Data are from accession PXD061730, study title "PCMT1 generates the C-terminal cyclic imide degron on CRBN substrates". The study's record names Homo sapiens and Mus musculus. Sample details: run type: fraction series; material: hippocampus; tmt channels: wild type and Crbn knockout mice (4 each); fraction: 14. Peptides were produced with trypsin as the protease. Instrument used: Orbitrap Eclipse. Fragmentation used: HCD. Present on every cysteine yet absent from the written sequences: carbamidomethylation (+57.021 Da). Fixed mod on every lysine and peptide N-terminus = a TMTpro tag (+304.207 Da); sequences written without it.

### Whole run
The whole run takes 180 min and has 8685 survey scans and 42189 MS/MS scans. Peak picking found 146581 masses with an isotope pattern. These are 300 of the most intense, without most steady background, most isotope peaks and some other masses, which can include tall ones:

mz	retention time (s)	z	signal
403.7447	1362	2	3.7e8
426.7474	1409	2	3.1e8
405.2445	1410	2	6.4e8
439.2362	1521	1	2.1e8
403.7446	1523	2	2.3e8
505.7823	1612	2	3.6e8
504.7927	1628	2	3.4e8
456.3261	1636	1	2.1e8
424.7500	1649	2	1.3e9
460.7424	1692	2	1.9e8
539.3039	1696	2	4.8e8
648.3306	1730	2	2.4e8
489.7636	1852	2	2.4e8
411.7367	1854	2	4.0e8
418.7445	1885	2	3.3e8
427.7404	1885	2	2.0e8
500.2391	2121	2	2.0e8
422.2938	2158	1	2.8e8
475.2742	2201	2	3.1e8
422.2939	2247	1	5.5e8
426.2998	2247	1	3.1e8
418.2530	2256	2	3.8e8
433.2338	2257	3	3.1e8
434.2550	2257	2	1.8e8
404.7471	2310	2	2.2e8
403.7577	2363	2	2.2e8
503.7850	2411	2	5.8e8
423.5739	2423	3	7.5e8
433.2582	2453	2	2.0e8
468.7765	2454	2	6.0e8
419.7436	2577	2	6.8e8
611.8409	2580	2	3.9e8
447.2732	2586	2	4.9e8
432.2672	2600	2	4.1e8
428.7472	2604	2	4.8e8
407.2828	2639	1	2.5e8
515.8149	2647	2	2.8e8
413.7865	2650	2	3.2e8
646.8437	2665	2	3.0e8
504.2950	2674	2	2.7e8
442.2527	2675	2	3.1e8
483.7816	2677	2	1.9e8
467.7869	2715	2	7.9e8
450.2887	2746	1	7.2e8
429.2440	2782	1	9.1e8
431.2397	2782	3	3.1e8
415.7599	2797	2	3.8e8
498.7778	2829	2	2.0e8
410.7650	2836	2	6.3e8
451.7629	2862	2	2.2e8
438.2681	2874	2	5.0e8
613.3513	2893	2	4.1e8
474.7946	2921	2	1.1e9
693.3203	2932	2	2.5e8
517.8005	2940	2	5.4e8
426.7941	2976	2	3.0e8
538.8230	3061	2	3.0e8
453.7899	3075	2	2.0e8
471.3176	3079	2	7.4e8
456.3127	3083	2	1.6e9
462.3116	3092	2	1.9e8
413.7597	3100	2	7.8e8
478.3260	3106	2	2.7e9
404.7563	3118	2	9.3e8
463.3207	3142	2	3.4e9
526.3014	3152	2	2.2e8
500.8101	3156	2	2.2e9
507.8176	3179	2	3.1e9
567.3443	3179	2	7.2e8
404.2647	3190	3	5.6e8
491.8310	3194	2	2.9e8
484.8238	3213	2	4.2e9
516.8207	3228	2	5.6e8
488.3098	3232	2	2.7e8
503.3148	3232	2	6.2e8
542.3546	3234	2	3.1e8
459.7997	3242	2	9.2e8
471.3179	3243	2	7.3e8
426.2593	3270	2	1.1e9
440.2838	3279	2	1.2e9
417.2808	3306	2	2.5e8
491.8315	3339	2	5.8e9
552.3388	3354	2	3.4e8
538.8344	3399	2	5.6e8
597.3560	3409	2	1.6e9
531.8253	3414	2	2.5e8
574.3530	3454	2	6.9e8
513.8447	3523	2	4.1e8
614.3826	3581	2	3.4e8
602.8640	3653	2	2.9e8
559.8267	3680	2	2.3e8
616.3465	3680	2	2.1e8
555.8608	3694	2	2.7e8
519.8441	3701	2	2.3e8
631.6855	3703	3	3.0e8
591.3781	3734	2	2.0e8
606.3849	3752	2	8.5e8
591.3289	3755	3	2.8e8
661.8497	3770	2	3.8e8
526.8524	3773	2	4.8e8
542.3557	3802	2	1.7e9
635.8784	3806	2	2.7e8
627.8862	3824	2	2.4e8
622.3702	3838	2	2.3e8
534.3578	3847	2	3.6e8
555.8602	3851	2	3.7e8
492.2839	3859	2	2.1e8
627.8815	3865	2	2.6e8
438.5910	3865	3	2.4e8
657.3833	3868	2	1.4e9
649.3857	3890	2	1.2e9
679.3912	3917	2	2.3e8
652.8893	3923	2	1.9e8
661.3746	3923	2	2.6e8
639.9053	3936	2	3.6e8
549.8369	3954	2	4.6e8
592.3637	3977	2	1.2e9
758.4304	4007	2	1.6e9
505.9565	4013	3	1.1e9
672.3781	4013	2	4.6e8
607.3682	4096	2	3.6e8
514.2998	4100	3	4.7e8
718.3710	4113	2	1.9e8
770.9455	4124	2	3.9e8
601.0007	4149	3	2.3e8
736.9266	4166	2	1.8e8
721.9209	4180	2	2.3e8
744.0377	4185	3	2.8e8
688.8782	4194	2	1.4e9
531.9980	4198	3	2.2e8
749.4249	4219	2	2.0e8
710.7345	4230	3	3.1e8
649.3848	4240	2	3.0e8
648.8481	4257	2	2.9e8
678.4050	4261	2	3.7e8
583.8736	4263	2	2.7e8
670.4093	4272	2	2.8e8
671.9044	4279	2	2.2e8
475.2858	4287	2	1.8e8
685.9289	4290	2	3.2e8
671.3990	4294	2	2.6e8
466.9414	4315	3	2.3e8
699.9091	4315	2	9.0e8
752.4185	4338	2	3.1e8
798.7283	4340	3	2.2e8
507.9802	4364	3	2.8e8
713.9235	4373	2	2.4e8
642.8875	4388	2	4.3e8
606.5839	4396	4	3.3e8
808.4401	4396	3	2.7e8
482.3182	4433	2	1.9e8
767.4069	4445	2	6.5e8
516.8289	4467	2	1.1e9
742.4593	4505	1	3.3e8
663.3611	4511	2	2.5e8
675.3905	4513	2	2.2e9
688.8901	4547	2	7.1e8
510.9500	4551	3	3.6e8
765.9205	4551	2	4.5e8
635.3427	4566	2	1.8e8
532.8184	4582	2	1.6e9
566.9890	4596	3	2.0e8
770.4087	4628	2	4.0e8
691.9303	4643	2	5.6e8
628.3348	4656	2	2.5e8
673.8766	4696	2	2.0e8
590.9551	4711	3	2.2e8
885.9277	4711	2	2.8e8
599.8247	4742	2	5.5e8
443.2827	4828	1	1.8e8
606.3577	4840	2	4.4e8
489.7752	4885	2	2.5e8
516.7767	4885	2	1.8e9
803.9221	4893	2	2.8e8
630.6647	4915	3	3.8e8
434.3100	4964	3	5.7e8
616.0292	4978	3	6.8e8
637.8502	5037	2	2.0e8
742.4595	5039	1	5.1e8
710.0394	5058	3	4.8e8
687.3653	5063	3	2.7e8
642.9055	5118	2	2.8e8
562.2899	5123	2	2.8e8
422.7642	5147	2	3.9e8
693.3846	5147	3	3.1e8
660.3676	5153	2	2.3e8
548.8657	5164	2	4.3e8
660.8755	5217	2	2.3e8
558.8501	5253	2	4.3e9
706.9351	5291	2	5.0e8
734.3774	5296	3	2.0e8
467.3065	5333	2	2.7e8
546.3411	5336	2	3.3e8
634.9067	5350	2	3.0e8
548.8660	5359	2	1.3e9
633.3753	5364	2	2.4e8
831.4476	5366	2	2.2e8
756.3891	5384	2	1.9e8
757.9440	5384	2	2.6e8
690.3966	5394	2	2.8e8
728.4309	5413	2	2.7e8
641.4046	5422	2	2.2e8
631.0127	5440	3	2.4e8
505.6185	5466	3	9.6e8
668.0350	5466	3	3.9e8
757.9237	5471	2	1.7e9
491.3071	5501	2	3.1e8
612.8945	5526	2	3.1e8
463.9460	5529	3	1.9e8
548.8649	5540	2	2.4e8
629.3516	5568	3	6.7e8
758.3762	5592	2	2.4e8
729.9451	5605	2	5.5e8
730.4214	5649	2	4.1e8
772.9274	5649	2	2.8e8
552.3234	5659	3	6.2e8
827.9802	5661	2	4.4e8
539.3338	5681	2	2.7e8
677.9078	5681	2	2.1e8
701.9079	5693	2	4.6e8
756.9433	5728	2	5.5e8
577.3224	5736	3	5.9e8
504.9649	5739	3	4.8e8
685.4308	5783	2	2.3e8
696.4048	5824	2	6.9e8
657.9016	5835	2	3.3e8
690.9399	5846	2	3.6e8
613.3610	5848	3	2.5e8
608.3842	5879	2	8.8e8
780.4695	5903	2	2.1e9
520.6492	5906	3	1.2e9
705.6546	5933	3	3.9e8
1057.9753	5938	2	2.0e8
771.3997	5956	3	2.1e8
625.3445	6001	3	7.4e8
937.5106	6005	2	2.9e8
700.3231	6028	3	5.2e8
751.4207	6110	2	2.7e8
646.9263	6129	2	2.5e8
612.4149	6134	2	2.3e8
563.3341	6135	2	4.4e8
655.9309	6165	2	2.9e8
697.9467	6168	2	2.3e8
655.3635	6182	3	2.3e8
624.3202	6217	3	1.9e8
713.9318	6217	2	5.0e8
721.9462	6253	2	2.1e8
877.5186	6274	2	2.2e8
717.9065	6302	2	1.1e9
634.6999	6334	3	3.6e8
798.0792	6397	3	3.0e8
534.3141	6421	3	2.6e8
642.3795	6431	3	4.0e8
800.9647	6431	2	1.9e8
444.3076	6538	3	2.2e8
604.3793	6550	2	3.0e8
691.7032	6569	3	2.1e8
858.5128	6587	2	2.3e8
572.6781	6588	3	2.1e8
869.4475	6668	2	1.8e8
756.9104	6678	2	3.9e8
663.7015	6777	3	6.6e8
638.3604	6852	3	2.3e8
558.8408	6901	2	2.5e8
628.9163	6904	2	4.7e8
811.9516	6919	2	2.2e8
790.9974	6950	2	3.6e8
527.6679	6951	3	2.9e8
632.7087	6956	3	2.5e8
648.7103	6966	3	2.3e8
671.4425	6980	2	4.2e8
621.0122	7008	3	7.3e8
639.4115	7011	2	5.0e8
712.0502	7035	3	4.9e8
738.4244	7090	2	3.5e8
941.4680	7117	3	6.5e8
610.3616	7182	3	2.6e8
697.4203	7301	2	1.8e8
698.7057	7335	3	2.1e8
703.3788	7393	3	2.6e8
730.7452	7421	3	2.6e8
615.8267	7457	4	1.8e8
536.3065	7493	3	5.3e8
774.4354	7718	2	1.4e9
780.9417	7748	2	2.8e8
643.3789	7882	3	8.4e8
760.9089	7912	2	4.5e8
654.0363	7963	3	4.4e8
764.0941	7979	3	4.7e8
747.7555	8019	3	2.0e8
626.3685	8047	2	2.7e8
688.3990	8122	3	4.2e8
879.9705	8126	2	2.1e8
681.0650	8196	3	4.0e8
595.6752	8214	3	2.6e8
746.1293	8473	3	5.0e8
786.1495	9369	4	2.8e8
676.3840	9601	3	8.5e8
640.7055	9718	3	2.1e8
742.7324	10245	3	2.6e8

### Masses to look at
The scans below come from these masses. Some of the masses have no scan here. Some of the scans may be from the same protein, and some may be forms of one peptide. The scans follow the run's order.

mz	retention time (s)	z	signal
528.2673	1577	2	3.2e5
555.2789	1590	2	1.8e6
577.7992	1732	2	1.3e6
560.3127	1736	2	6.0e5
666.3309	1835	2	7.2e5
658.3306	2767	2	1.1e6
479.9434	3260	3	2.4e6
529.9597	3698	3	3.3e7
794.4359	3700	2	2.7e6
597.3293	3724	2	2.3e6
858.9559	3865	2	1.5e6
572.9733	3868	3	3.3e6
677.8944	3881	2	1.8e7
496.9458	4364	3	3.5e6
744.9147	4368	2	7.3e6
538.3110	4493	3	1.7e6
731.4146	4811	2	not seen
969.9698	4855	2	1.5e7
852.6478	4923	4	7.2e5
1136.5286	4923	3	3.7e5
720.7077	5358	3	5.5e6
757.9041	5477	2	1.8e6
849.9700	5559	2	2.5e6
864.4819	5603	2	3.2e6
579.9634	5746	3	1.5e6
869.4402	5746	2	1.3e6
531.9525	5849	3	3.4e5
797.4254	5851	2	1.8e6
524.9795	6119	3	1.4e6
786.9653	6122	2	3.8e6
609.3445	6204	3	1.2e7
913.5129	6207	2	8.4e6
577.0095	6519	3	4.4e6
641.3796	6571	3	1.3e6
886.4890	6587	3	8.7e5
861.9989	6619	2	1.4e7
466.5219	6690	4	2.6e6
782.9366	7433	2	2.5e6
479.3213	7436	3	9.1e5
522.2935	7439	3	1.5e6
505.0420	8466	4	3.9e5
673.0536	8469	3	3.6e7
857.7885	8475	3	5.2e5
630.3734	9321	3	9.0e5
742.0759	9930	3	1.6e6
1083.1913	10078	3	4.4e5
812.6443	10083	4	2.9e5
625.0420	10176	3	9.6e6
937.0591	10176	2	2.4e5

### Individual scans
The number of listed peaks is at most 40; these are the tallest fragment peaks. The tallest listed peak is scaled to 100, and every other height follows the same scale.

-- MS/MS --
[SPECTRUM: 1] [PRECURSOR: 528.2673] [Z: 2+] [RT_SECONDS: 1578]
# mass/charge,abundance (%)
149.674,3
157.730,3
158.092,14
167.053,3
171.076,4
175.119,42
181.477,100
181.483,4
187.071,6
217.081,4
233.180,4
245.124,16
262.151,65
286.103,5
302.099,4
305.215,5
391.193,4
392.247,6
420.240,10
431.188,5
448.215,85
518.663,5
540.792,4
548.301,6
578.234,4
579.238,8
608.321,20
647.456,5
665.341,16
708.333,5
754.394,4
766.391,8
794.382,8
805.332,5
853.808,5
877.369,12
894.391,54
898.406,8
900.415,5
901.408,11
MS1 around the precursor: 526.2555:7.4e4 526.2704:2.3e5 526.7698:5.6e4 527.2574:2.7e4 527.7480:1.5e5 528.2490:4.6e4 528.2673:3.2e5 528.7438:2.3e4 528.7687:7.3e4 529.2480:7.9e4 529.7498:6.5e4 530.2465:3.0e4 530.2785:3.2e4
Suggested sequence: STDGESR
Conf.: leaning, 80%
Competing matches: something else (doubtful, 20%)
Marked peaks:
158.092	y1-NH3
175.119	y1
187.071	int(GE)
217.081	int(TD)
245.124	y2-NH3
262.151	y2
302.099	int(DGE)
305.215	whole tag
391.193	y3
392.247	b1
431.188	y4-NH3
448.215	y4
608.321	b3
665.341	b4
766.391	a5
794.382	b5

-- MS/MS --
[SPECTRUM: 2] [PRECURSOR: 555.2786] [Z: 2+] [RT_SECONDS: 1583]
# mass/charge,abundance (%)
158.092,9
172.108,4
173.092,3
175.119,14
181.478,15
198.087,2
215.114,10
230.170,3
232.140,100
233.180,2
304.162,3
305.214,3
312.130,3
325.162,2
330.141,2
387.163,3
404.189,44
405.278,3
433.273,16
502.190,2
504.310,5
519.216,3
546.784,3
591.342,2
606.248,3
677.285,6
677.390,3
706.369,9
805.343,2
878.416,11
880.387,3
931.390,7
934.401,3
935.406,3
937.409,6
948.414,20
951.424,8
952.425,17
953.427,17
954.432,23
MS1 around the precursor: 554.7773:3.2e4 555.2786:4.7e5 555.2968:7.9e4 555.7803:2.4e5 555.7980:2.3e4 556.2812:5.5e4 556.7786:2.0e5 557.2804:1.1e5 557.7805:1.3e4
Suggested sequence: QASDGDGR
Conf.: confident, 99%
Marked peaks:
158.092	y1-NH3
175.119	y1
215.114	y2-NH3
232.140	y2
305.214	whole tag
330.141	y3-NH3
387.163	y4-NH3
404.189	y4
405.278	a1
433.273	b1
502.190	y5-NH3
504.310	b2
519.216	y5
591.342	b3
606.248	y6
677.285	y7
706.369	b4
878.416	b6

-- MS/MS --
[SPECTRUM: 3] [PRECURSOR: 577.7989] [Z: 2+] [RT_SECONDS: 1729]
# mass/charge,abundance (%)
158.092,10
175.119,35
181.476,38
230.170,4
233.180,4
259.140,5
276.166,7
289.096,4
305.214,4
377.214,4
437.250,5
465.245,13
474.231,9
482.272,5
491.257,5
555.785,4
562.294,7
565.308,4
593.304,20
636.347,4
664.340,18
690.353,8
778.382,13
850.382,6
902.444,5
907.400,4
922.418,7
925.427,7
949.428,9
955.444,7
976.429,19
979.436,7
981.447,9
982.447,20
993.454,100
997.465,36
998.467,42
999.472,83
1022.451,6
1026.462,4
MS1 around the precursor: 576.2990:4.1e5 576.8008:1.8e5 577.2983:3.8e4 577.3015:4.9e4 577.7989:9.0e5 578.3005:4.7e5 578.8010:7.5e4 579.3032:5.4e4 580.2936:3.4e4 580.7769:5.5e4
Suggested sequence: CQANTTR
Conf.: confident, 99%
Marked peaks:
158.092	y1-NH3
175.119	y1
259.140	y2-NH3
276.166	y2
305.214	whole tag
377.214	y3
437.250	a1
465.245	b1
474.231	y4-NH3
491.257	y4
562.294	y5
565.308	a2
593.304	b2
636.347	a3
664.340	b3
690.353	y6
778.382	b4

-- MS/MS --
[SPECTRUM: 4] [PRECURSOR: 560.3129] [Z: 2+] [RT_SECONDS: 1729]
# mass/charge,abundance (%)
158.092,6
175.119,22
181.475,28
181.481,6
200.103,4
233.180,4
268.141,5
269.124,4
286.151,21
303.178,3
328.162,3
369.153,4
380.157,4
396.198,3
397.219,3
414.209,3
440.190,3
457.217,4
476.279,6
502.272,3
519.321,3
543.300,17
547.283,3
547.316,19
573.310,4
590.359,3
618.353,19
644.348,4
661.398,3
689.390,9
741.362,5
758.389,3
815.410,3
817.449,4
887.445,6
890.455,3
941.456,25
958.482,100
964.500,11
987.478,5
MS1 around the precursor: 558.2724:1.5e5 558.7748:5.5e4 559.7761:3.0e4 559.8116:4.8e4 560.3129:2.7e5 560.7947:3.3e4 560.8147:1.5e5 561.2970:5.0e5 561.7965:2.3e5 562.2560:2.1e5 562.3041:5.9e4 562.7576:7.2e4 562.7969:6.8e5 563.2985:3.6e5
Suggested sequence: GNAAAQQR
Conf.: confident, 99%
Marked peaks:
158.092	y1-NH3
175.119	y1
286.151	y2-NH3
303.178	y2
328.162	int(AQQ)
414.209	y3-NH3
476.279	b2
502.272	y4
519.321	a3
547.316	b3
573.310	y5
590.359	a4
618.353	b4
644.348	y6
661.398	a5
689.390	b5
741.362	y7-NH3
758.389	y7
817.449	b6

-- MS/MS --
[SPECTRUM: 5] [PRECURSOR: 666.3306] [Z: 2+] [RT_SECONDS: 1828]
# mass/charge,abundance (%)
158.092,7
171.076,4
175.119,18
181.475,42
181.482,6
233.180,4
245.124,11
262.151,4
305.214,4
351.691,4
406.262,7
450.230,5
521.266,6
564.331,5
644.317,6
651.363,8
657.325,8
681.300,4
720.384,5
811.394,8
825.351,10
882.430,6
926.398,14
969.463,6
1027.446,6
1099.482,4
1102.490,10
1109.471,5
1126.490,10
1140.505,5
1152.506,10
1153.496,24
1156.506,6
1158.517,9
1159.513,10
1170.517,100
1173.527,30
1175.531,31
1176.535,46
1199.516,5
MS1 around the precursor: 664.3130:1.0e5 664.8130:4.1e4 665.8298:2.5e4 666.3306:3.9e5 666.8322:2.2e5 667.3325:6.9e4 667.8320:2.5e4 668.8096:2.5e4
Suggested sequence: TTGSCASTSR
Conf.: confident, 99%
Marked peaks:
158.092	y1-NH3
175.119	y1
245.124	y2-NH3
262.151	y2
305.214	whole tag
406.262	b1
450.230	y4
521.266	y5
564.331	b3
651.363	b4
657.325	p-H2O^2+
681.300	y6
811.394	b5
825.351	y8
882.430	b6
926.398	y9
969.463	b7

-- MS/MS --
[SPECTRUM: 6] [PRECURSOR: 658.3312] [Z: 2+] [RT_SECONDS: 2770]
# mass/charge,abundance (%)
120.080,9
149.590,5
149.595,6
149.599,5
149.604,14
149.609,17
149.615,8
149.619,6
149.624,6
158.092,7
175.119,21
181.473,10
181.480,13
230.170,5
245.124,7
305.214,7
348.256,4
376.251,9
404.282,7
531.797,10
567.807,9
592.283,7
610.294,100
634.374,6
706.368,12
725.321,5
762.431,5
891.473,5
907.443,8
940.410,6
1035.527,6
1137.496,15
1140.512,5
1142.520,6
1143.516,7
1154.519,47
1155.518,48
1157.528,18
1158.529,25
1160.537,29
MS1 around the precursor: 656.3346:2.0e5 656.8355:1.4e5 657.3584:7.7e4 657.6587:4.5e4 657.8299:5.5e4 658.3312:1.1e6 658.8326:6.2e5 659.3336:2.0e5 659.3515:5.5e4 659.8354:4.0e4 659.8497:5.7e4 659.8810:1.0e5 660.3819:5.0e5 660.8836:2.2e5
Suggested sequence: ASQDGSGFSR
Conf.: confident, 99%
Marked peaks:
120.080	imm. F
158.092	y1-NH3
175.119	y1
245.124	y2-NH3
305.214	whole tag
348.256	a1
376.251	b1
592.283	y6-H2O
610.294	y6
706.368	b4
725.321	y7
907.443	b7
940.410	y9

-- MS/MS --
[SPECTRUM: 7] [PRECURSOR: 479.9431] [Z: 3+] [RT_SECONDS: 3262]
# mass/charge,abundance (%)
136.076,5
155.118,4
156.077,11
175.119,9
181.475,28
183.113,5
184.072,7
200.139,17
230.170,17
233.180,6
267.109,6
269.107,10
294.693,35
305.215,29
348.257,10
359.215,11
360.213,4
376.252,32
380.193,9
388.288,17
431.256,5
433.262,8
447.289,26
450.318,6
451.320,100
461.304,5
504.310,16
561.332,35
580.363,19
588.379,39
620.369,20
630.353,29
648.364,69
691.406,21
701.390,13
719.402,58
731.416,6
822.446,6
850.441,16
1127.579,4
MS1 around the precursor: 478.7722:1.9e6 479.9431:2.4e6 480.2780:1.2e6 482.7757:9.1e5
Suggested sequence: AAGGSAMHK
Conf.: confident, 99%
Marked peaks:
269.107	int(MH)
294.693	y2^2+
305.215	whole tag
348.257	a1
360.213	y3^2+
376.252	b1
447.289	b2
451.320	y1
504.310	b3
561.332	b4
588.379	y2
620.369	a5
630.353	b5-H2O
648.364	b5
691.406	a6
701.390	b6-H2O
719.402	b6
822.446	a7
850.441	b7

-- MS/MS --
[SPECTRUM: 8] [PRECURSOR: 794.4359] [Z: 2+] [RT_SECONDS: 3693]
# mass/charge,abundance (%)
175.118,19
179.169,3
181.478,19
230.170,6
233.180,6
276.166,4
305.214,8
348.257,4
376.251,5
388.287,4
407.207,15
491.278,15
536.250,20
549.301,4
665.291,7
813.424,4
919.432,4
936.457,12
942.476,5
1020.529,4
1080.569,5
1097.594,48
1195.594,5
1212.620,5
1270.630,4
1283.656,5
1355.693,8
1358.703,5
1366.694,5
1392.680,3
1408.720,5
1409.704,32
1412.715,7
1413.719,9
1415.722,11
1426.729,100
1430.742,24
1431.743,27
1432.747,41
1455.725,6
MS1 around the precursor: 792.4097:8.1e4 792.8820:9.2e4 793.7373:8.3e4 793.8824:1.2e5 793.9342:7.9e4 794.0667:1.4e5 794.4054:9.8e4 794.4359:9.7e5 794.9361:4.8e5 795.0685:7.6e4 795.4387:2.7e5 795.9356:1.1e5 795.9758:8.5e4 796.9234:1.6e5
Suggested sequence: ADKEEMTR
Conf.: confident, 99%
Marked peaks:
175.118	y1
276.166	y2
305.214	whole tag
348.257	a1
376.251	b1
407.207	y3
491.278	b2
536.250	y4
549.301	y6^2+
665.291	y5
1080.569	y6-NH3
1097.594	y6
1195.594	y7-NH3
1212.620	y7

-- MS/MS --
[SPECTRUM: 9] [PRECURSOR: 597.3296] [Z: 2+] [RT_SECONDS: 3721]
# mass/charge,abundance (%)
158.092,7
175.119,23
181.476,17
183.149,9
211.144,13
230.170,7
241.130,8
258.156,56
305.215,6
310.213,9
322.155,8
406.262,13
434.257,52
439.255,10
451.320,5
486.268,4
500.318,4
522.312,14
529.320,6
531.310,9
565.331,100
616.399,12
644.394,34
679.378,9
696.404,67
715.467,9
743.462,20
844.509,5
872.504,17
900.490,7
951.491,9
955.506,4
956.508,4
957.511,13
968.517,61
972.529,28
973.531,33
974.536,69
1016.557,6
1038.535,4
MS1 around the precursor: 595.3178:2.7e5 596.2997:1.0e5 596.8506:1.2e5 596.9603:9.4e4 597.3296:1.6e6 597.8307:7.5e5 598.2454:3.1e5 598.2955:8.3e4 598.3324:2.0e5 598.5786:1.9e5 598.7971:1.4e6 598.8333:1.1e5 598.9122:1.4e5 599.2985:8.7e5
Suggested sequence: EPIVEM(+15.99)R
Conf.: confident, 99%
Marked peaks:
158.092	y1-NH3
175.119	y1
258.156	y2-CH4SO
305.215	whole tag
310.213	int(PIV)
322.155	y2
406.262	a1
434.257	b1
439.255	int(PIVE)
486.268	y4-CH4SO
531.310	b2
565.331	p-CH4SO^2+
616.399	a3
644.394	b3
696.404	y6-CH4SO
715.467	a4
743.462	b4
844.509	a5
872.504	b5

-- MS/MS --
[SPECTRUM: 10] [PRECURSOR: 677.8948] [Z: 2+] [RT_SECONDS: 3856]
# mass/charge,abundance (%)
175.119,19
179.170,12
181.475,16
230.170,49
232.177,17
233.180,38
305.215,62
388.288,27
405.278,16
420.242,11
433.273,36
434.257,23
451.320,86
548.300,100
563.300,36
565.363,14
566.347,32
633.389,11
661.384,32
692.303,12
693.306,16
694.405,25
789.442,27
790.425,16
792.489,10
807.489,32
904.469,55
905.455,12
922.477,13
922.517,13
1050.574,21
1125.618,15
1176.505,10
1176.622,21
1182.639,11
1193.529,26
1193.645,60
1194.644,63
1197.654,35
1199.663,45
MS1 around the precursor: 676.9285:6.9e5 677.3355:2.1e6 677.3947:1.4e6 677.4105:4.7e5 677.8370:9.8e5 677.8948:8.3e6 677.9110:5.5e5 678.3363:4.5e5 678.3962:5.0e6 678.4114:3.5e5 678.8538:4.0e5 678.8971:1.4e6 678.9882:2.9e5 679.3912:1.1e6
Suggested sequence: AGDLEGGK
Conf.: fairly confident, 95%
Marked peaks:
305.215	whole tag
405.278	a2
433.273	b2
451.320	y1
548.300	b3
565.363	y3
633.389	a4
661.384	b4
694.405	y4
790.425	b5
807.489	y5
904.469	b7
922.517	y6

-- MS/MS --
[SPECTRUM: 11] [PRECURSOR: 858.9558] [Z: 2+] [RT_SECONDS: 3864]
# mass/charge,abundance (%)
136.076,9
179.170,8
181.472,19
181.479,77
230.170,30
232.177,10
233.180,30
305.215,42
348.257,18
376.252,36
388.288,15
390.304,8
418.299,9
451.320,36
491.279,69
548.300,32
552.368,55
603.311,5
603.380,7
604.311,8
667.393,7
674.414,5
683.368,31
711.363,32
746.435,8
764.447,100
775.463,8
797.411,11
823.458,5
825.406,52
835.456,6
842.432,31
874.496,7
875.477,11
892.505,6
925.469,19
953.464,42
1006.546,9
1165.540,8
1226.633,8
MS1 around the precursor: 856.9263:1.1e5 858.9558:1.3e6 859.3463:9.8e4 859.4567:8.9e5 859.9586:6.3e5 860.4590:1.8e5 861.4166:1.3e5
Suggested sequence: ADGYNQPDTK
Conf.: confident, 99%
Marked peaks:
136.076	imm. Y
305.215	whole tag
348.257	a1
376.252	b1
451.320	y1
491.279	b2
548.300	b3
552.368	y2
667.393	y3
683.368	a4
711.363	b4
746.435	y4-H2O
764.447	y4
797.411	a5
825.406	b5
874.496	y5-H2O
875.477	y5-NH3
892.505	y5
925.469	a6
953.464	b6
1006.546	y6
1165.540	b8
1226.633	y8

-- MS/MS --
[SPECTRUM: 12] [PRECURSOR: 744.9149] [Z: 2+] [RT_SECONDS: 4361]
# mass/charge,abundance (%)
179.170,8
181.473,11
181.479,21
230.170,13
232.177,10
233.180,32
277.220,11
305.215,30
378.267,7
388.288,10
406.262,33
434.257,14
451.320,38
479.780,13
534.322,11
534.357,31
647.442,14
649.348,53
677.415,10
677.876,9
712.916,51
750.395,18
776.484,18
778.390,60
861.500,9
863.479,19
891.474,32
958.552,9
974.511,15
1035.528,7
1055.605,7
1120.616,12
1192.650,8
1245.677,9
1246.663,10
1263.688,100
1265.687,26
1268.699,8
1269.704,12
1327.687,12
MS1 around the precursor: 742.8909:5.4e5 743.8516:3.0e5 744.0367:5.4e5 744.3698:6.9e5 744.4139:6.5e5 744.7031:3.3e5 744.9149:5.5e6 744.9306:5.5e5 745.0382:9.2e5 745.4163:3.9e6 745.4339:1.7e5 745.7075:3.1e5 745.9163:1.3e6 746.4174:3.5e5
Suggested sequence: TQDELM(+15.99)K
Conf.: confident, 99%
Marked peaks:
305.215	whole tag
378.267	a1
406.262	b1
451.320	y1
534.322	b2
534.357	y2-CH4SO
647.442	y3-CH4SO
649.348	b3
712.916	p-CH4SO^2+
750.395	a4
776.484	y4-CH4SO
778.390	b4
863.479	a5
891.474	b5
974.511	b6-CH4SO

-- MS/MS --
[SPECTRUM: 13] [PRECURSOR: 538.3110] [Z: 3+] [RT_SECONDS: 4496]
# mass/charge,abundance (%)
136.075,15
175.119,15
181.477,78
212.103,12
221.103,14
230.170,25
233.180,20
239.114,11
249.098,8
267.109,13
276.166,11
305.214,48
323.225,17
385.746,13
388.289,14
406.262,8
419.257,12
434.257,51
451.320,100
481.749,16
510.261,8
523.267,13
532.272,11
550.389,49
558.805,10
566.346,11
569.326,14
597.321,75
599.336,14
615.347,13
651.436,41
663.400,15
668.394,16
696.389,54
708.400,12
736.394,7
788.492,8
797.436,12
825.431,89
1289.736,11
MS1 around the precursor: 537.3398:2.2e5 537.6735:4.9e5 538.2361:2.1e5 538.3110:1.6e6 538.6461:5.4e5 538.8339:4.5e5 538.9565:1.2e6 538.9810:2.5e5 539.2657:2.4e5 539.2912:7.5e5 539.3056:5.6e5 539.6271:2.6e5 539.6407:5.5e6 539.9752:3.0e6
Suggested sequence: EYVEHTVK
Conf.: confident, 99%
Marked peaks:
136.075	imm. Y
221.103	int(HT-H2O)
239.114	int(HT)
249.098	int(EH-H2O)
267.109	int(EH)
305.214	whole tag
385.746	y4-H2O^2+
406.262	a1
434.257	b1
451.320	y1
481.749	b5^2+
523.267	b6-H2O^2+
532.272	b6^2+
550.389	y2
569.326	a2
597.321	b2
651.436	y3
668.394	a3
696.389	b3
788.492	y4
797.436	a4
825.431	b4

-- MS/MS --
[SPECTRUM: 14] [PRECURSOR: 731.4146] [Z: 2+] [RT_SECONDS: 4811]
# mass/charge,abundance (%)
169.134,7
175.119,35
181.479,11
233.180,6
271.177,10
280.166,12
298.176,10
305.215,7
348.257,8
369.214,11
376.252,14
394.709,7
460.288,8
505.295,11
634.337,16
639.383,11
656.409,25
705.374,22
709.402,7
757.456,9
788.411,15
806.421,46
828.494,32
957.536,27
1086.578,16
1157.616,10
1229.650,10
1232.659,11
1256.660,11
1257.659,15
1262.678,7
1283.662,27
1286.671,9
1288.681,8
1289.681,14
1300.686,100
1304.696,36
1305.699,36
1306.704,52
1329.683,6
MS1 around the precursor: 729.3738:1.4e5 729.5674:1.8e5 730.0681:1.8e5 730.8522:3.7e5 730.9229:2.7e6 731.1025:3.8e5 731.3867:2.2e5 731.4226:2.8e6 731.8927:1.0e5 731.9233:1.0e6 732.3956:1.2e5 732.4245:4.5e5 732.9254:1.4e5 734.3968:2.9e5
Suggested sequence: AEEATPVTALR
Conf.: confident, 99%
Marked peaks:
175.119	y1
271.177	y2-NH3
280.166	int(TPV-H2O)
298.176	int(TPV)
305.215	whole tag
348.257	a1
369.214	int(ATPV)
376.252	b1
460.288	y4
505.295	b2
634.337	b3
639.383	y6-NH3
656.409	y6
705.374	b4
757.456	y7
788.411	b5-H2O
806.421	b5
828.494	y8
957.536	y9
1086.578	y10

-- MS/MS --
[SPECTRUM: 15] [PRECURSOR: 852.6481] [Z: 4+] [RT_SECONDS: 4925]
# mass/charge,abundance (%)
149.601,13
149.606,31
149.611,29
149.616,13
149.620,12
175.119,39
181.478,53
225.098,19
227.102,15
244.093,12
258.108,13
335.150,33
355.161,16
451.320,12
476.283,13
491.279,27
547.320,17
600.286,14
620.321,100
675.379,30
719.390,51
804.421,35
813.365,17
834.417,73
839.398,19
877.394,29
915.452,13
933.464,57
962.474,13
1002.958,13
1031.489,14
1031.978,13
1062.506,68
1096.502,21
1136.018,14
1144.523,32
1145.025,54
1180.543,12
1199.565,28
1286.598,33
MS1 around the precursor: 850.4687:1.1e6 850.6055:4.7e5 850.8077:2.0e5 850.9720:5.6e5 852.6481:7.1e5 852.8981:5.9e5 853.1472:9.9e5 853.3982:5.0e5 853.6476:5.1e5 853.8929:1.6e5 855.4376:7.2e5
Suggested sequence: GEEVDQSAPEQEQPATVSHEEEQASTIR and a sodium ion in place of a proton (+21.982 Da), position not fixed by the fragments
Conf.: fairly confident, 90%
Marked peaks:
175.119	y1
225.098	int(SH)
227.102	int(PE)
244.093	int(DQ)
258.108	int(EQ)
355.161	int(PEQ)
476.283	y4
491.279	b2
547.320	y5
600.286	y10^2+
620.321	b3
675.379	y6
719.390	b4
804.421	y7
834.417	b5
915.452	y8-H2O
933.464	y8
962.474	b6
1062.506	y9
1136.018	y20-NH3^2+
1144.523	y20^2+
1145.025	y20^2+ iso1
1199.565	y10
1286.598	y11

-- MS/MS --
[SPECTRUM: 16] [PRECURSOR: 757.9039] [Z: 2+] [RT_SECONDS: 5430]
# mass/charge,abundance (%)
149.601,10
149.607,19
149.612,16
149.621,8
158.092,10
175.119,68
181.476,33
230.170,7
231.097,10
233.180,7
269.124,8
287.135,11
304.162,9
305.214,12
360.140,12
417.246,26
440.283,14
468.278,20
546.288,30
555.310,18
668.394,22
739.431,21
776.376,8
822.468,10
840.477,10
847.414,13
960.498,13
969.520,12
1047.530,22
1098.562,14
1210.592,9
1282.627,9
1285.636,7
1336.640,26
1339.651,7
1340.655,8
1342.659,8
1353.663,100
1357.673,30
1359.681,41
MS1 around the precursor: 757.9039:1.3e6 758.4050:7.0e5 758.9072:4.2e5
Suggested sequence: YSLATEEIER
Conf.: confident, 99%
Marked peaks:
158.092	y1-NH3
175.119	y1
231.097	int(TE)
287.135	y2-NH3
304.162	y2
305.214	whole tag
360.140	int(TEE)
417.246	y3
440.283	a1
468.278	b1
546.288	y4
555.310	b2
668.394	b3
739.431	b4
776.376	y6
822.468	b5-H2O
840.477	b5
847.414	y7
960.498	y8
969.520	b6
1047.530	y9
1098.562	b7

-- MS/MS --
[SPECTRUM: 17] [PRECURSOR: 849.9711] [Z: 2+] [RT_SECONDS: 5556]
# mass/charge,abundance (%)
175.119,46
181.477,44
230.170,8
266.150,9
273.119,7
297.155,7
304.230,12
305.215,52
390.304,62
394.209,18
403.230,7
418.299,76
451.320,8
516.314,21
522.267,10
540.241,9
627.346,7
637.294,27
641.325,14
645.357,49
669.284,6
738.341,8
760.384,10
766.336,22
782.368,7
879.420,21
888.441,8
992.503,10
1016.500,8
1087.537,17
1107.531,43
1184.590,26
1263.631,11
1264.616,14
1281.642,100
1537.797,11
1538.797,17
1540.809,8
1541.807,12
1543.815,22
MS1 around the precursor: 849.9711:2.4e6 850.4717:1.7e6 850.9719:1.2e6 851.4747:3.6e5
Suggested sequence: LPPAQQDEIIDR
Conf.: confident, 99%
Marked peaks:
175.119	y1
266.150	int(PPA)
273.119	y2-NH3
297.155	int(PAQ)
305.215	whole tag
390.304	a1
394.209	int(PPAQ)
403.230	y3
418.299	b1
516.314	y4
522.267	int(PPAQQ)
540.241	int(PAQQD)
627.346	y5-H2O
637.294	int(PPAQQD)
641.325	y11^2+
645.357	y5
669.284	int(PAQQDE)
760.384	y6
888.441	y7
1016.500	y8
1087.537	y9
1184.590	y10
1263.631	y11-H2O
1264.616	y11-NH3
1281.642	y11

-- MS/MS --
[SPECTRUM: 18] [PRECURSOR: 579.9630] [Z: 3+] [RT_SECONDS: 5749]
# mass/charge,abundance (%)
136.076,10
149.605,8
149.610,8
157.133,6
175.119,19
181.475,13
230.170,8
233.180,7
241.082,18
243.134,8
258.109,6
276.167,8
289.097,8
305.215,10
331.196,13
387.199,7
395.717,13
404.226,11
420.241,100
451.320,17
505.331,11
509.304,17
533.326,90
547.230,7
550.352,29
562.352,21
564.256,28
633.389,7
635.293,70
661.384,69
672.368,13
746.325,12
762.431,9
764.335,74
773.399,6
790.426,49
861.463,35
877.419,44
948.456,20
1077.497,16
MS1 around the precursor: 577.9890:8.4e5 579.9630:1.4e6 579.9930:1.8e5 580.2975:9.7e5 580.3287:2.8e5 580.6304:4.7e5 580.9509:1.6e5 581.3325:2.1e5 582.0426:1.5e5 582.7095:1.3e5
Suggested sequence: DIQEALEACQTR
Conf.: confident, 99%
Marked peaks:
175.119	y1
243.134	int(LE)
258.109	int(QE)
276.167	y2
289.097	int(CQ)
305.215	whole tag
387.199	y3-NH3
404.226	y3
420.241	b1
505.331	a2
533.326	b2
547.230	y4-NH3
564.256	y4
633.389	a3
635.293	y5
661.384	b3
746.325	y6-H2O
762.431	a4
764.335	y6
773.399	b4-NH3
790.426	b4
861.463	b5
877.419	y7
948.456	y8
1077.497	y9

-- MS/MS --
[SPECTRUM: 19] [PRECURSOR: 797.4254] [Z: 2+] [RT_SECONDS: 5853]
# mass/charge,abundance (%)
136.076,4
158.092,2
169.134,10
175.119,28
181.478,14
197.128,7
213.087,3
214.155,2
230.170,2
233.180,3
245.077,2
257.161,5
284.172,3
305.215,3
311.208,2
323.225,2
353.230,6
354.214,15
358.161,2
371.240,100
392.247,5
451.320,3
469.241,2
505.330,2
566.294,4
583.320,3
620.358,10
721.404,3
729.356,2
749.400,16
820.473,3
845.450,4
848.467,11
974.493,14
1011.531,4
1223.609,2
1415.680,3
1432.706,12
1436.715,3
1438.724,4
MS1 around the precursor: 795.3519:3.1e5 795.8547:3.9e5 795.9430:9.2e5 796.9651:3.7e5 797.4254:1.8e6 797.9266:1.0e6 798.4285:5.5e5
Suggested sequence: SLDEVYPDPVR
Conf.: confident, 99%
Marked peaks:
136.076	imm. Y
158.092	y1-NH3
169.134	int(PV-CO)
175.119	y1
197.128	int(PV)
213.087	int(PD)
245.077	int(DE)
257.161	y2-NH3
305.215	whole tag
353.230	y3-H2O
354.214	y3-NH3
358.161	int(LDE)
371.240	y3
392.247	b1
469.241	y4-NH3
505.330	b2
566.294	y5-NH3
583.320	y5
620.358	b3
721.404	a4
729.356	y6-NH3
749.400	b4
820.473	a5
845.450	y7
848.467	b5
974.493	y8
1011.531	b6
1223.609	b8

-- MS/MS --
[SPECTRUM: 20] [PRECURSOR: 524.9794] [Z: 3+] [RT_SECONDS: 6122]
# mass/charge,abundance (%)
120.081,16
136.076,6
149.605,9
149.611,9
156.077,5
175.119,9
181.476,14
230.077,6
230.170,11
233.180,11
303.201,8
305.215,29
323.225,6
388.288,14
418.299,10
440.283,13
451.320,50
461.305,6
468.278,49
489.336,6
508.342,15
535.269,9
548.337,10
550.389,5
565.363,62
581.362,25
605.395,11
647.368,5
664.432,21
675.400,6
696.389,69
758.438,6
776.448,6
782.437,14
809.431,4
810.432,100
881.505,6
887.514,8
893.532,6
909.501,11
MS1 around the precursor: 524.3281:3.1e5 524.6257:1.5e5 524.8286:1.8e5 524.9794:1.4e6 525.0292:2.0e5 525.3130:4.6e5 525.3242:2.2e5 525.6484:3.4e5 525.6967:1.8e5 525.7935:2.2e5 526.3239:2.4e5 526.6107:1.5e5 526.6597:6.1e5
Suggested sequence: YLDNVVNK
Conf.: confident, 99%
Marked peaks:
136.076	imm. Y
230.077	int(DN)
305.215	whole tag
440.283	a1
451.320	y1
468.278	b1
548.337	y2-NH3
565.363	y2
581.362	b2
664.432	y3
696.389	b3
782.437	a4
810.432	b4
881.505	a5
909.501	b5

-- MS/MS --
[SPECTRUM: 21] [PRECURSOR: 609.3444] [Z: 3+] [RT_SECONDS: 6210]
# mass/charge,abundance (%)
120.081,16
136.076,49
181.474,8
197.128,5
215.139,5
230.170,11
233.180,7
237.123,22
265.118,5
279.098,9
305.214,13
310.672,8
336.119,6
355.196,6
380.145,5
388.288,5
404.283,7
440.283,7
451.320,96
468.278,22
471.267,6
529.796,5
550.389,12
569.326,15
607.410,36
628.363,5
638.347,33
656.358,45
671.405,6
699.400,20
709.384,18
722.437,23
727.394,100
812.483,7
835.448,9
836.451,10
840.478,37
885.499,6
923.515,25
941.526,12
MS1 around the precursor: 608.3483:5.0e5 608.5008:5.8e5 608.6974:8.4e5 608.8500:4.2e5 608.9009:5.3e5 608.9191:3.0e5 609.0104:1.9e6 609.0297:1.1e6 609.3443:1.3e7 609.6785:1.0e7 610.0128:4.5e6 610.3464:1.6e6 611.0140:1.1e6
Suggested sequence: YTSALTYDGVK
Conf.: confident, 99%
Marked peaks:
136.076	imm. Y
197.128	int(LT-H2O)
215.139	int(LT)
237.123	int(TY-CO)
265.118	int(TY)
279.098	int(YD)
305.214	whole tag
336.119	int(YDG)
380.145	int(TYD)
440.283	a1
451.320	y1
468.278	b1
550.389	y2
569.326	b2
607.410	y3
628.363	a3
638.347	b3-H2O
656.358	b3
699.400	a4
709.384	b4-H2O
722.437	y4
727.394	b4
812.483	a5
840.478	b5
885.499	y5
923.515	b6-H2O
941.526	b6

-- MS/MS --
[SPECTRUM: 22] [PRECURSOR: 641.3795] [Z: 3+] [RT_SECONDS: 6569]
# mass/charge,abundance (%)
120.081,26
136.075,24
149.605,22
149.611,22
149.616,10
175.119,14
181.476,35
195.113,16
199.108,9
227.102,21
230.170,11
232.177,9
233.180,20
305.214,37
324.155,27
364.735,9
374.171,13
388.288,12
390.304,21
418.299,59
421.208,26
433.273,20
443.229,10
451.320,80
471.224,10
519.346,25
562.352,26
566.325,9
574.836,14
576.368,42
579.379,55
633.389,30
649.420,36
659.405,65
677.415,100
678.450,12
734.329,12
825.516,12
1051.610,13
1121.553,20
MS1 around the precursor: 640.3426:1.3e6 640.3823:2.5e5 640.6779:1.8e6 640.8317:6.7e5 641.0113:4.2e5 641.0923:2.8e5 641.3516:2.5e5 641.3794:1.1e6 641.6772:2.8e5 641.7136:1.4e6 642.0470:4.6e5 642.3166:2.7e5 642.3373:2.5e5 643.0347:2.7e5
Suggested sequence: ITGTPPPEFVQK
Conf.: confident, 99%
Marked peaks:
120.081	imm. F
195.113	int(PP)
199.108	int(TP)
227.102	int(PE)
305.214	whole tag
324.155	int(PPE)
374.171	int(PEF)
390.304	a1
418.299	b1
421.208	int(PPPE)
451.320	y1
471.224	int(PPEF)
519.346	b2
562.352	y2-NH3
566.325	y7-NH3^2+
574.836	y7^2+
576.368	b3
579.379	y2
649.420	a4
659.405	b4-H2O
677.415	b4
678.450	y3
825.516	y4
1051.610	y6

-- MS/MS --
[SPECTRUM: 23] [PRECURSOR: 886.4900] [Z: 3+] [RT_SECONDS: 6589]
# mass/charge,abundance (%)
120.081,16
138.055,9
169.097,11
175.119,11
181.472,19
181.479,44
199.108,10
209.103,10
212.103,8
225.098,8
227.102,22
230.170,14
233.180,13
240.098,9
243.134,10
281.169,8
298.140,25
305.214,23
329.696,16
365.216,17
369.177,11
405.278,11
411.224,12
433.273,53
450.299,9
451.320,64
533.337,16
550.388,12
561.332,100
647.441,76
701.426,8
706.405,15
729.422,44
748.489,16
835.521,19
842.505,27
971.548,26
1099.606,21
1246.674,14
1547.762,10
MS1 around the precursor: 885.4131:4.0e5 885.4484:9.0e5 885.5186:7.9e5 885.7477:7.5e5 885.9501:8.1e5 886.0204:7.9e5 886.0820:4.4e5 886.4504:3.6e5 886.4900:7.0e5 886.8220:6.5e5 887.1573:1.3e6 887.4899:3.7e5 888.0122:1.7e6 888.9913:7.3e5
Suggested sequence: QQPALEQFPEAAAHSTPVK
Conf.: confident, 99%
Marked peaks:
120.081	imm. F
169.097	int(PA)
199.108	int(TP)
209.103	int(AH)
225.098	int(HS)
227.102	int(PE)
243.134	int(LE)
298.140	int(PEA)
305.214	whole tag
369.177	int(PEAA)
405.278	a1
411.224	int(PALE)
433.273	b1
451.320	y1
533.337	a2
550.388	y2
561.332	b2
647.441	y3
701.426	a4
729.422	b4
748.489	y4
835.521	y5
842.505	b5
971.548	b6
1099.606	b7
1246.674	b8

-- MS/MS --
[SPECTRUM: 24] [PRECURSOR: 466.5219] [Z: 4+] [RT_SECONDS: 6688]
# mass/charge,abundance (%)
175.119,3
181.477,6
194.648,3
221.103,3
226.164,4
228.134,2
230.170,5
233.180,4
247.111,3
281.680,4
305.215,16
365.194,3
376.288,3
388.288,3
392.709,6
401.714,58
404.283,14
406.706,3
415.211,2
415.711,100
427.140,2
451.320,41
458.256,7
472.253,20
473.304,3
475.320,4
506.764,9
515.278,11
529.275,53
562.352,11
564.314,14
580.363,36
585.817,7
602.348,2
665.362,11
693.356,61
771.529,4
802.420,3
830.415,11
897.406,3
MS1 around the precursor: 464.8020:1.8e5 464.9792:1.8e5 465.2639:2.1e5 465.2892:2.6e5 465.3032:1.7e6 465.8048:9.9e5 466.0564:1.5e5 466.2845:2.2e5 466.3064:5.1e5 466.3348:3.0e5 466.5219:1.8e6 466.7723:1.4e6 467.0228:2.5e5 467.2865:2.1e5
Suggested sequence: VCEHLNLLEK
Conf.: confident, 99%
Marked peaks:
226.164	y1^2+
228.134	int(LN)
281.680	y2-H2O^2+
305.215	whole tag
365.194	int(HLN)
376.288	a1
404.283	b1
406.706	b4-H2O^2+
415.711	b4^2+
427.140	int(CEH)
451.320	y1
472.253	b5^2+
529.275	b6^2+
562.352	y2-H2O
564.314	b2
580.363	y2
585.817	b7^2+
665.362	a3
693.356	b3
802.420	a4
830.415	b4

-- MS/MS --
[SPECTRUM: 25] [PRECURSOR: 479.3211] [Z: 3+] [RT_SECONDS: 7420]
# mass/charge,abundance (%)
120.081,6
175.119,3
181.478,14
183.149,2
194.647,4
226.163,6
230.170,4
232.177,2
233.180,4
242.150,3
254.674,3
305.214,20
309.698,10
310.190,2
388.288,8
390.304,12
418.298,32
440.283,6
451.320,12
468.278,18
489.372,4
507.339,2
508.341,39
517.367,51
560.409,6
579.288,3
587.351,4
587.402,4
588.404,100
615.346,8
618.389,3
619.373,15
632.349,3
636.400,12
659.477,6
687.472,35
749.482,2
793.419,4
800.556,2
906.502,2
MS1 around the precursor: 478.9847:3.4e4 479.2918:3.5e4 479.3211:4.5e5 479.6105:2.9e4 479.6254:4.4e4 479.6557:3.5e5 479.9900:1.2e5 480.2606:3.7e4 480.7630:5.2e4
Suggested sequence: LVAVLQGK
Conf.: confident, 99%
Marked peaks:
226.163	y1^2+
242.150	int(LQ)
254.674	y2^2+
305.214	whole tag
310.190	y3-NH3^2+
390.304	a1
418.298	b1
451.320	y1
489.372	a2
508.341	y2
517.367	b2
560.409	a3
588.404	b3
618.389	y3-H2O
619.373	y3-NH3
636.400	y3
659.477	a4
687.472	b4
749.482	y4
800.556	b5

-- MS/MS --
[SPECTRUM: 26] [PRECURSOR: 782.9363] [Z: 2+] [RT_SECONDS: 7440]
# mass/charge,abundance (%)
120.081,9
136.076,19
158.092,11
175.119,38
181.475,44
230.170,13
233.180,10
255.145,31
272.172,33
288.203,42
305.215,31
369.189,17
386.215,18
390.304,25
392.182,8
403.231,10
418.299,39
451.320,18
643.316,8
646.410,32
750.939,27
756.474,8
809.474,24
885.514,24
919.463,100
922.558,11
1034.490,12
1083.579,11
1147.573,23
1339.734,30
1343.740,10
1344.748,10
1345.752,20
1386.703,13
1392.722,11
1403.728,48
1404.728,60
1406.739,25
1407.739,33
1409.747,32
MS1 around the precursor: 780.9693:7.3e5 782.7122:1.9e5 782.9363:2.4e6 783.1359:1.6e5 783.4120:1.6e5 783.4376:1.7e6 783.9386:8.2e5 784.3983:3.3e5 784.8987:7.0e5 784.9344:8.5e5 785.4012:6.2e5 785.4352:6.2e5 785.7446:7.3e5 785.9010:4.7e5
Suggested sequence: LLDYLQENPR
Conf.: confident, 99%
Marked peaks:
136.076	imm. Y
158.092	y1-NH3
175.119	y1
255.145	y2-NH3
272.172	y2
305.215	whole tag
369.189	y3-NH3
386.215	y3
390.304	a1
392.182	int(LDY)
418.299	b1
643.316	y5
646.410	b3
809.474	b4
919.463	y7
922.558	b5
1034.490	y8
1147.573	y9

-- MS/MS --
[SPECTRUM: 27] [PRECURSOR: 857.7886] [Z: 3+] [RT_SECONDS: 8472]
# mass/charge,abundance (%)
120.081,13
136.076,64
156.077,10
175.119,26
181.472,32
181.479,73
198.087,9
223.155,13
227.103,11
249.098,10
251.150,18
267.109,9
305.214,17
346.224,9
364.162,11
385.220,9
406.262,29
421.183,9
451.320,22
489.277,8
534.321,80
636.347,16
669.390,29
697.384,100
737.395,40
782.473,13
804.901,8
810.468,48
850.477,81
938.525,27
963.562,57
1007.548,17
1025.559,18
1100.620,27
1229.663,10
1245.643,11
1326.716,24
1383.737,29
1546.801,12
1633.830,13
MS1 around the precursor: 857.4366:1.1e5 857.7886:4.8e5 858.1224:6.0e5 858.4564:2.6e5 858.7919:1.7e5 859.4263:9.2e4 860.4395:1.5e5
Suggested sequence: TQYLQSYGPEHLLTFSNLR
Conf.: confident, 99%
Marked peaks:
120.081	imm. F
136.076	imm. Y
175.119	y1
223.155	int(HL-CO)
227.103	int(PE)
249.098	int(EH-H2O)
251.150	int(HL)
267.109	int(EH)
305.214	whole tag
364.162	int(PEH)
385.220	y3-NH3
406.262	b1
421.183	int(GPEH)
489.277	y4
534.321	b2
636.347	y5
669.390	a3
697.384	b3
737.395	y6
782.473	a4
804.901	b11^2+
810.468	b4
850.477	y7
938.525	b5
963.562	y8
1007.548	b6-H2O
1025.559	b6
1100.620	y9
1229.663	y10
1245.643	b8
1326.716	y11
1383.737	y12
1546.801	y13
1633.830	y14

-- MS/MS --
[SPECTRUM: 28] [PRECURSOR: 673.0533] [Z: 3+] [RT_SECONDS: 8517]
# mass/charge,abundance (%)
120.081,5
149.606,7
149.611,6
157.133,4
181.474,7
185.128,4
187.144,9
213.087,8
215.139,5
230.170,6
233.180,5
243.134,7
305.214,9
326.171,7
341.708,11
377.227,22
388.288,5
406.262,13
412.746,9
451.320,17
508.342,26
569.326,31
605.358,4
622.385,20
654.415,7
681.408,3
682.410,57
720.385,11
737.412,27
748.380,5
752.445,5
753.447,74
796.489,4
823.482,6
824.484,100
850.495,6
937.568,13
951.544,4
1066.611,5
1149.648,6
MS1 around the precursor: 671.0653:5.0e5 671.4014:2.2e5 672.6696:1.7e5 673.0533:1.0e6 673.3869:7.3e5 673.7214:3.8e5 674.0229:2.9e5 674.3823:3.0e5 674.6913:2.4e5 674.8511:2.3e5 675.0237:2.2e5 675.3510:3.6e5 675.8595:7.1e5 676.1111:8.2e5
Suggested sequence: TYLAALETLDNGK
Conf.: confident, 99%
Marked peaks:
157.133	int(LA-CO)
185.128	int(LA)
187.144	int(TL-CO)
215.139	int(TL)
243.134	int(LE)
305.214	whole tag
406.262	b1
451.320	y1
508.342	y2
569.326	b2
605.358	y3-NH3
622.385	y3
654.415	a3
682.410	b3
720.385	y4-NH3
737.412	y4
753.447	b4
796.489	a5
824.484	b5
850.495	y5
937.568	b6
951.544	y6
1066.611	b7
1149.648	b8-H2O

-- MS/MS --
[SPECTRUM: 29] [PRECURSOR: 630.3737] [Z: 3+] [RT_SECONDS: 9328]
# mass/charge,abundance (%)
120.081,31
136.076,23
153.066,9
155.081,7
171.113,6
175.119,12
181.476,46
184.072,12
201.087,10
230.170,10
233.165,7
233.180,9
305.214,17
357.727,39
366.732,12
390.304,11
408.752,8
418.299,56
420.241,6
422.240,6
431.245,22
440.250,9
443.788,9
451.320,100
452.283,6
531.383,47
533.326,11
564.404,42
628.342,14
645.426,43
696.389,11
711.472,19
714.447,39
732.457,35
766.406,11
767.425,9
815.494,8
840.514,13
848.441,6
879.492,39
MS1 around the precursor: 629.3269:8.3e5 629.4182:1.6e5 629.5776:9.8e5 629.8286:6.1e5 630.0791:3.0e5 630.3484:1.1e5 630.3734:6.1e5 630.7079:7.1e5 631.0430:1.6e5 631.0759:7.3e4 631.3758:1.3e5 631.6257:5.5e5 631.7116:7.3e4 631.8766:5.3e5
Suggested sequence: LINSM(+15.99)VAEFLK
Conf.: confident, 99%
Marked peaks:
120.081	imm. F
171.113	int(VA)
201.087	int(AE)
305.214	whole tag
390.304	a1
418.299	b1
451.320	y1
531.383	b2
564.404	y2
645.426	b3
711.472	y3
714.447	b4-H2O
732.457	b4
815.494	b5-CH4SO
840.514	y4
879.492	b5

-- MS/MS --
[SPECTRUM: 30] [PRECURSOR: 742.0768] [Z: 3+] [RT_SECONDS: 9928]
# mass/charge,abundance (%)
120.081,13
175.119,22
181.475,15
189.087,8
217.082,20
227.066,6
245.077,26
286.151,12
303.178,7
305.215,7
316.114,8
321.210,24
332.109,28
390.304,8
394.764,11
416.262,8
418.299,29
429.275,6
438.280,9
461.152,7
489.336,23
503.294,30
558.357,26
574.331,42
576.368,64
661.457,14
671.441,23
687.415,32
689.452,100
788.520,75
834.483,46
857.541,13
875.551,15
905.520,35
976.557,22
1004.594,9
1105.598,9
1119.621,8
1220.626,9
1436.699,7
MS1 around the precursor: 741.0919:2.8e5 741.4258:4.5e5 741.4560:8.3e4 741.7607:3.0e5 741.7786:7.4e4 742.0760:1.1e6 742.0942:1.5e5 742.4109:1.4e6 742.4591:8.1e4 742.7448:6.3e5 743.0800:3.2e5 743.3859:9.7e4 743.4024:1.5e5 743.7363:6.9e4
Suggested sequence: IASLVSEDEAAFLASLQR
Conf.: confident, 99%
Marked peaks:
120.081	imm. F
175.119	y1
189.087	int(SE-CO)
217.082	int(SE)
227.066	int(ED-H2O)
245.077	int(ED)
286.151	y2-NH3
303.178	y2
305.215	whole tag
316.114	int(DEA)
332.109	int(SED)
390.304	a1
416.262	y3
418.299	b1
461.152	int(SEDE)
489.336	b2
503.294	y4
558.357	b3-H2O
574.331	y5
576.368	b3
661.457	a4
671.441	b4-H2O
687.415	y6
689.452	b4
788.520	b5
834.483	y7
857.541	b6-H2O
875.551	b6
905.520	y8
976.557	y9
1004.594	b7
1105.598	y10
1119.621	b8
1220.626	y11
1436.699	y13

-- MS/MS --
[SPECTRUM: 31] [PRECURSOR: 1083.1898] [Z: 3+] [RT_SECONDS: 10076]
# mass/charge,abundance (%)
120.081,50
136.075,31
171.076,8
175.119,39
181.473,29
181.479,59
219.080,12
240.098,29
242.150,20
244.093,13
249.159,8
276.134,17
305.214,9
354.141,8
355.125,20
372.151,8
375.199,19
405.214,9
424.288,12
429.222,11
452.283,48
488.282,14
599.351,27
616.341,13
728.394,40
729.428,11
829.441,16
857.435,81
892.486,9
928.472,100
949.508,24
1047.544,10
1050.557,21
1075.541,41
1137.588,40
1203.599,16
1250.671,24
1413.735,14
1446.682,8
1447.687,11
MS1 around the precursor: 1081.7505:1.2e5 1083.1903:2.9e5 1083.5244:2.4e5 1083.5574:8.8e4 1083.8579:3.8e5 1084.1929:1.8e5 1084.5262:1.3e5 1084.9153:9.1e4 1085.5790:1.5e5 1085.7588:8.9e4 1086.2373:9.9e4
Suggested sequence: FFEEAFQQDMEQYLSTGYLQIAER
Conf.: confident, 99%
Marked peaks:
120.081	imm. F
136.075	imm. Y
175.119	y1
242.150	int(LQ)
244.093	int(QD)
276.134	int(FQ)
305.214	whole tag
372.151	int(QQD)
375.199	y3
405.214	int(QYL)
424.288	a1
452.283	b1
488.282	y4
599.351	b2
616.341	y5
728.394	b3
729.428	y6
829.441	a4
857.435	b4
892.486	y7
928.472	b5
949.508	y8
1047.544	a6
1050.557	y9
1075.541	b6
1137.588	y10
1203.599	b7
1250.671	y11
1413.735	y12
1446.682	b9
1447.687	b9 iso1

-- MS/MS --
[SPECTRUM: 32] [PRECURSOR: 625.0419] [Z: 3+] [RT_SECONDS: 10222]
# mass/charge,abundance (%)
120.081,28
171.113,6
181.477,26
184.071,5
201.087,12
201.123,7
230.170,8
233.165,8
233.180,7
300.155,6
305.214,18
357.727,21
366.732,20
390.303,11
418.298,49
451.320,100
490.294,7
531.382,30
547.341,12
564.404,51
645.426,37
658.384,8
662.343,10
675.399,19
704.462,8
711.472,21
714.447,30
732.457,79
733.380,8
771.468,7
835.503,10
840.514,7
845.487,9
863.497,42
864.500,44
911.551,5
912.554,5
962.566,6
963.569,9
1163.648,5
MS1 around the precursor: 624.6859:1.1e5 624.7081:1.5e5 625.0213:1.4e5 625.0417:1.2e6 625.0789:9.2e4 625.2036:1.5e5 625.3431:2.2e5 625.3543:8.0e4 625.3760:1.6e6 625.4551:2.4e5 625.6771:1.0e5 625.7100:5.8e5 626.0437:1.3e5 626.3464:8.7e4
Relative to scan 29, the neutral mass is about 16.00 Da lighter. Recurring here: scan 29's b1, b2, b3, b4, y1, y2, y3 and y4. Shifted by that mass: that scan's b5 to 863.497.
Suggested sequence: LINSMVAEFLK
Conf.: confident, 99%
Marked peaks:
120.081	imm. F
171.113	int(VA)
201.087	int(AE)
300.155	int(VAE)
305.214	whole tag
390.303	a1
418.298	b1
451.320	y1
531.382	b2
564.404	y2
645.426	b3
704.462	a4
711.472	y3
714.447	b4-H2O
732.457	b4
835.503	a5
840.514	y4
845.487	b5-H2O
863.497	b5
864.500	b5 iso1
911.551	y5
912.554	y5 iso1
962.566	b6

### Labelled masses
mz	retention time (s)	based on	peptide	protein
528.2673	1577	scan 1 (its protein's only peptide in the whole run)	STDGESR (uncertain)	Vangl1, if the peptide is right (rests on one peptide)
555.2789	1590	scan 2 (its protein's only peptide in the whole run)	QASDGDGR	Jcad (rests on one peptide)
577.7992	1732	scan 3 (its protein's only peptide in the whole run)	CQANTTR	Bbs7 (rests on one peptide)
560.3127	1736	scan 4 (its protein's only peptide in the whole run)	GNAAAQQR	Sel1l3 (rests on one peptide)
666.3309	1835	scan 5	TTGSCASTSR	Trip12
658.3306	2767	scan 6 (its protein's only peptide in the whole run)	ASQDGSGFSR	Znf318 (rests on one peptide)
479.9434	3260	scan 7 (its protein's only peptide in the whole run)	AAGGSAMHK	Dlg3 (rests on one peptide)
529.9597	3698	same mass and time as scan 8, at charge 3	ADKEEMTR	Atp6v1c1
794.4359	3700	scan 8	ADKEEMTR	Atp6v1c1
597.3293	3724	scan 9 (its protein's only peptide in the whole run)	EPIVEM(+15.99)R	Ncam2 (rests on one peptide)
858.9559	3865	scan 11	ADGYNQPDTK	Syncrip
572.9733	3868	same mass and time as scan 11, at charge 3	ADGYNQPDTK	Syncrip
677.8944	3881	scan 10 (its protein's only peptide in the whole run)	AGDLEGGK	Commd1 (rests on one peptide)
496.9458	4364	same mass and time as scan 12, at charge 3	TQDELM(+15.99)K	Epb41l3
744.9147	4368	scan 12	TQDELM(+15.99)K	Epb41l3
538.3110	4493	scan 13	EYVEHTVK	Dnajc8
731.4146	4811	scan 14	AEEATPVTALR	Epb41l3
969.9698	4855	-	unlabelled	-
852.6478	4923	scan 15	GEEVDQSAPEQEQPATVSHEEEQASTIR and a sodium ion in place of a proton (+21.982 Da), position not fixed by the fragments	Epb41l3
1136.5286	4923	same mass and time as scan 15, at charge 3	GEEVDQSAPEQEQPATVSHEEEQASTIR with a sodium ion in place of a proton (+21.982 Da) (unlocalised)	Epb41l3
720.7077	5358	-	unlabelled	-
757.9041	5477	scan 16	YSLATEEIER	Tbc1d9b
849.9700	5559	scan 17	LPPAQQDEIIDR	Uncharacterized protein C1orf198 homolog (Q8C3W1) (or a close relative)
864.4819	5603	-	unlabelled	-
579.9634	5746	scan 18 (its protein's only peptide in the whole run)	DIQEALEACQTR	Tmcc1 (rests on one peptide)
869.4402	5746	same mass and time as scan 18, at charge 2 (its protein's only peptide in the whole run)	DIQEALEACQTR	Tmcc1 (rests on one peptide)
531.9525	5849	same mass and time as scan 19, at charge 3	SLDEVYPDPVR	Aars2
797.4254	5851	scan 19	SLDEVYPDPVR	Aars2
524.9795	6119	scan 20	YLDNVVNK	Tbc1d9b
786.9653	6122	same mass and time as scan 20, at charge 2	YLDNVVNK	Tbc1d9b
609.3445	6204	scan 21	YTSALTYDGVK	Gria1
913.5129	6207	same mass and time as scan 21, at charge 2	YTSALTYDGVK	Gria1
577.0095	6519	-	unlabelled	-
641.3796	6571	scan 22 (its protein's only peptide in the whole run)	ITGTPPPEFVQK	Mapk12 (rests on one peptide)
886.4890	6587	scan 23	QQPALEQFPEAAAHSTPVK	Epb41l3
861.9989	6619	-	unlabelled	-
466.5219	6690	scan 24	VCEHLNLLEK	Epb41l3 (or a close relative)
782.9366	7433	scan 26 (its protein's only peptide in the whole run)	LLDYLQENPR	Bcl10 (rests on one peptide)
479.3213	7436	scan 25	LVAVLQGK	Aars2
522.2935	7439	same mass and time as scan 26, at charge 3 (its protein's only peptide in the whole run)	LLDYLQENPR	Bcl10 (rests on one peptide)
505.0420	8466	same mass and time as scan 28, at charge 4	TYLAALETLDNGK	Aldh2
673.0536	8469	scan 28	TYLAALETLDNGK	Aldh2
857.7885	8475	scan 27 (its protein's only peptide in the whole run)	TQYLQSYGPEHLLTFSNLR	Vps33b (rests on one peptide)
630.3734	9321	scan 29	LINSM(+15.99)VAEFLK	Cap2
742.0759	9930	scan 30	IASLVSEDEAAFLASLQR	Aars2
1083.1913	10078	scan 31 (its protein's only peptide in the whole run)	FFEEAFQQDMEQYLSTGYLQIAER	Dtnbp1 (rests on one peptide)
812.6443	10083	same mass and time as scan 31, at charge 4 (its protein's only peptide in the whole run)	FFEEAFQQDMEQYLSTGYLQIAER	Dtnbp1 (rests on one peptide)
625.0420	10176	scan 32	LINSMVAEFLK	Cap2
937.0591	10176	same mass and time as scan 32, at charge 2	LINSMVAEFLK	Cap2

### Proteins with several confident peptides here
- Scans 12, 14, 15, 23 and 24: 5 peptides of Band 4.1-like protein 3 (Epb41l3, Q9WV92). These scans cover residues 49-67, 147-156, 514-524, 563-569 and 750-777 of its 929 residues. 1 of the peptides could also come from a close relative.
- Scans 16 and 20: 2 peptides of TBC1 domain family member 9B (Tbc1d9b, Q5SVR0). These scans cover residues 547-556 and 731-738 of its 1263 residues.
- Scans 19, 25 and 30: 3 peptides of Alanine--tRNA ligase, mitochondrial (Aars2, Q14CH7). These scans cover residues 268-275, 392-409 and 707-717 of its 980 residues.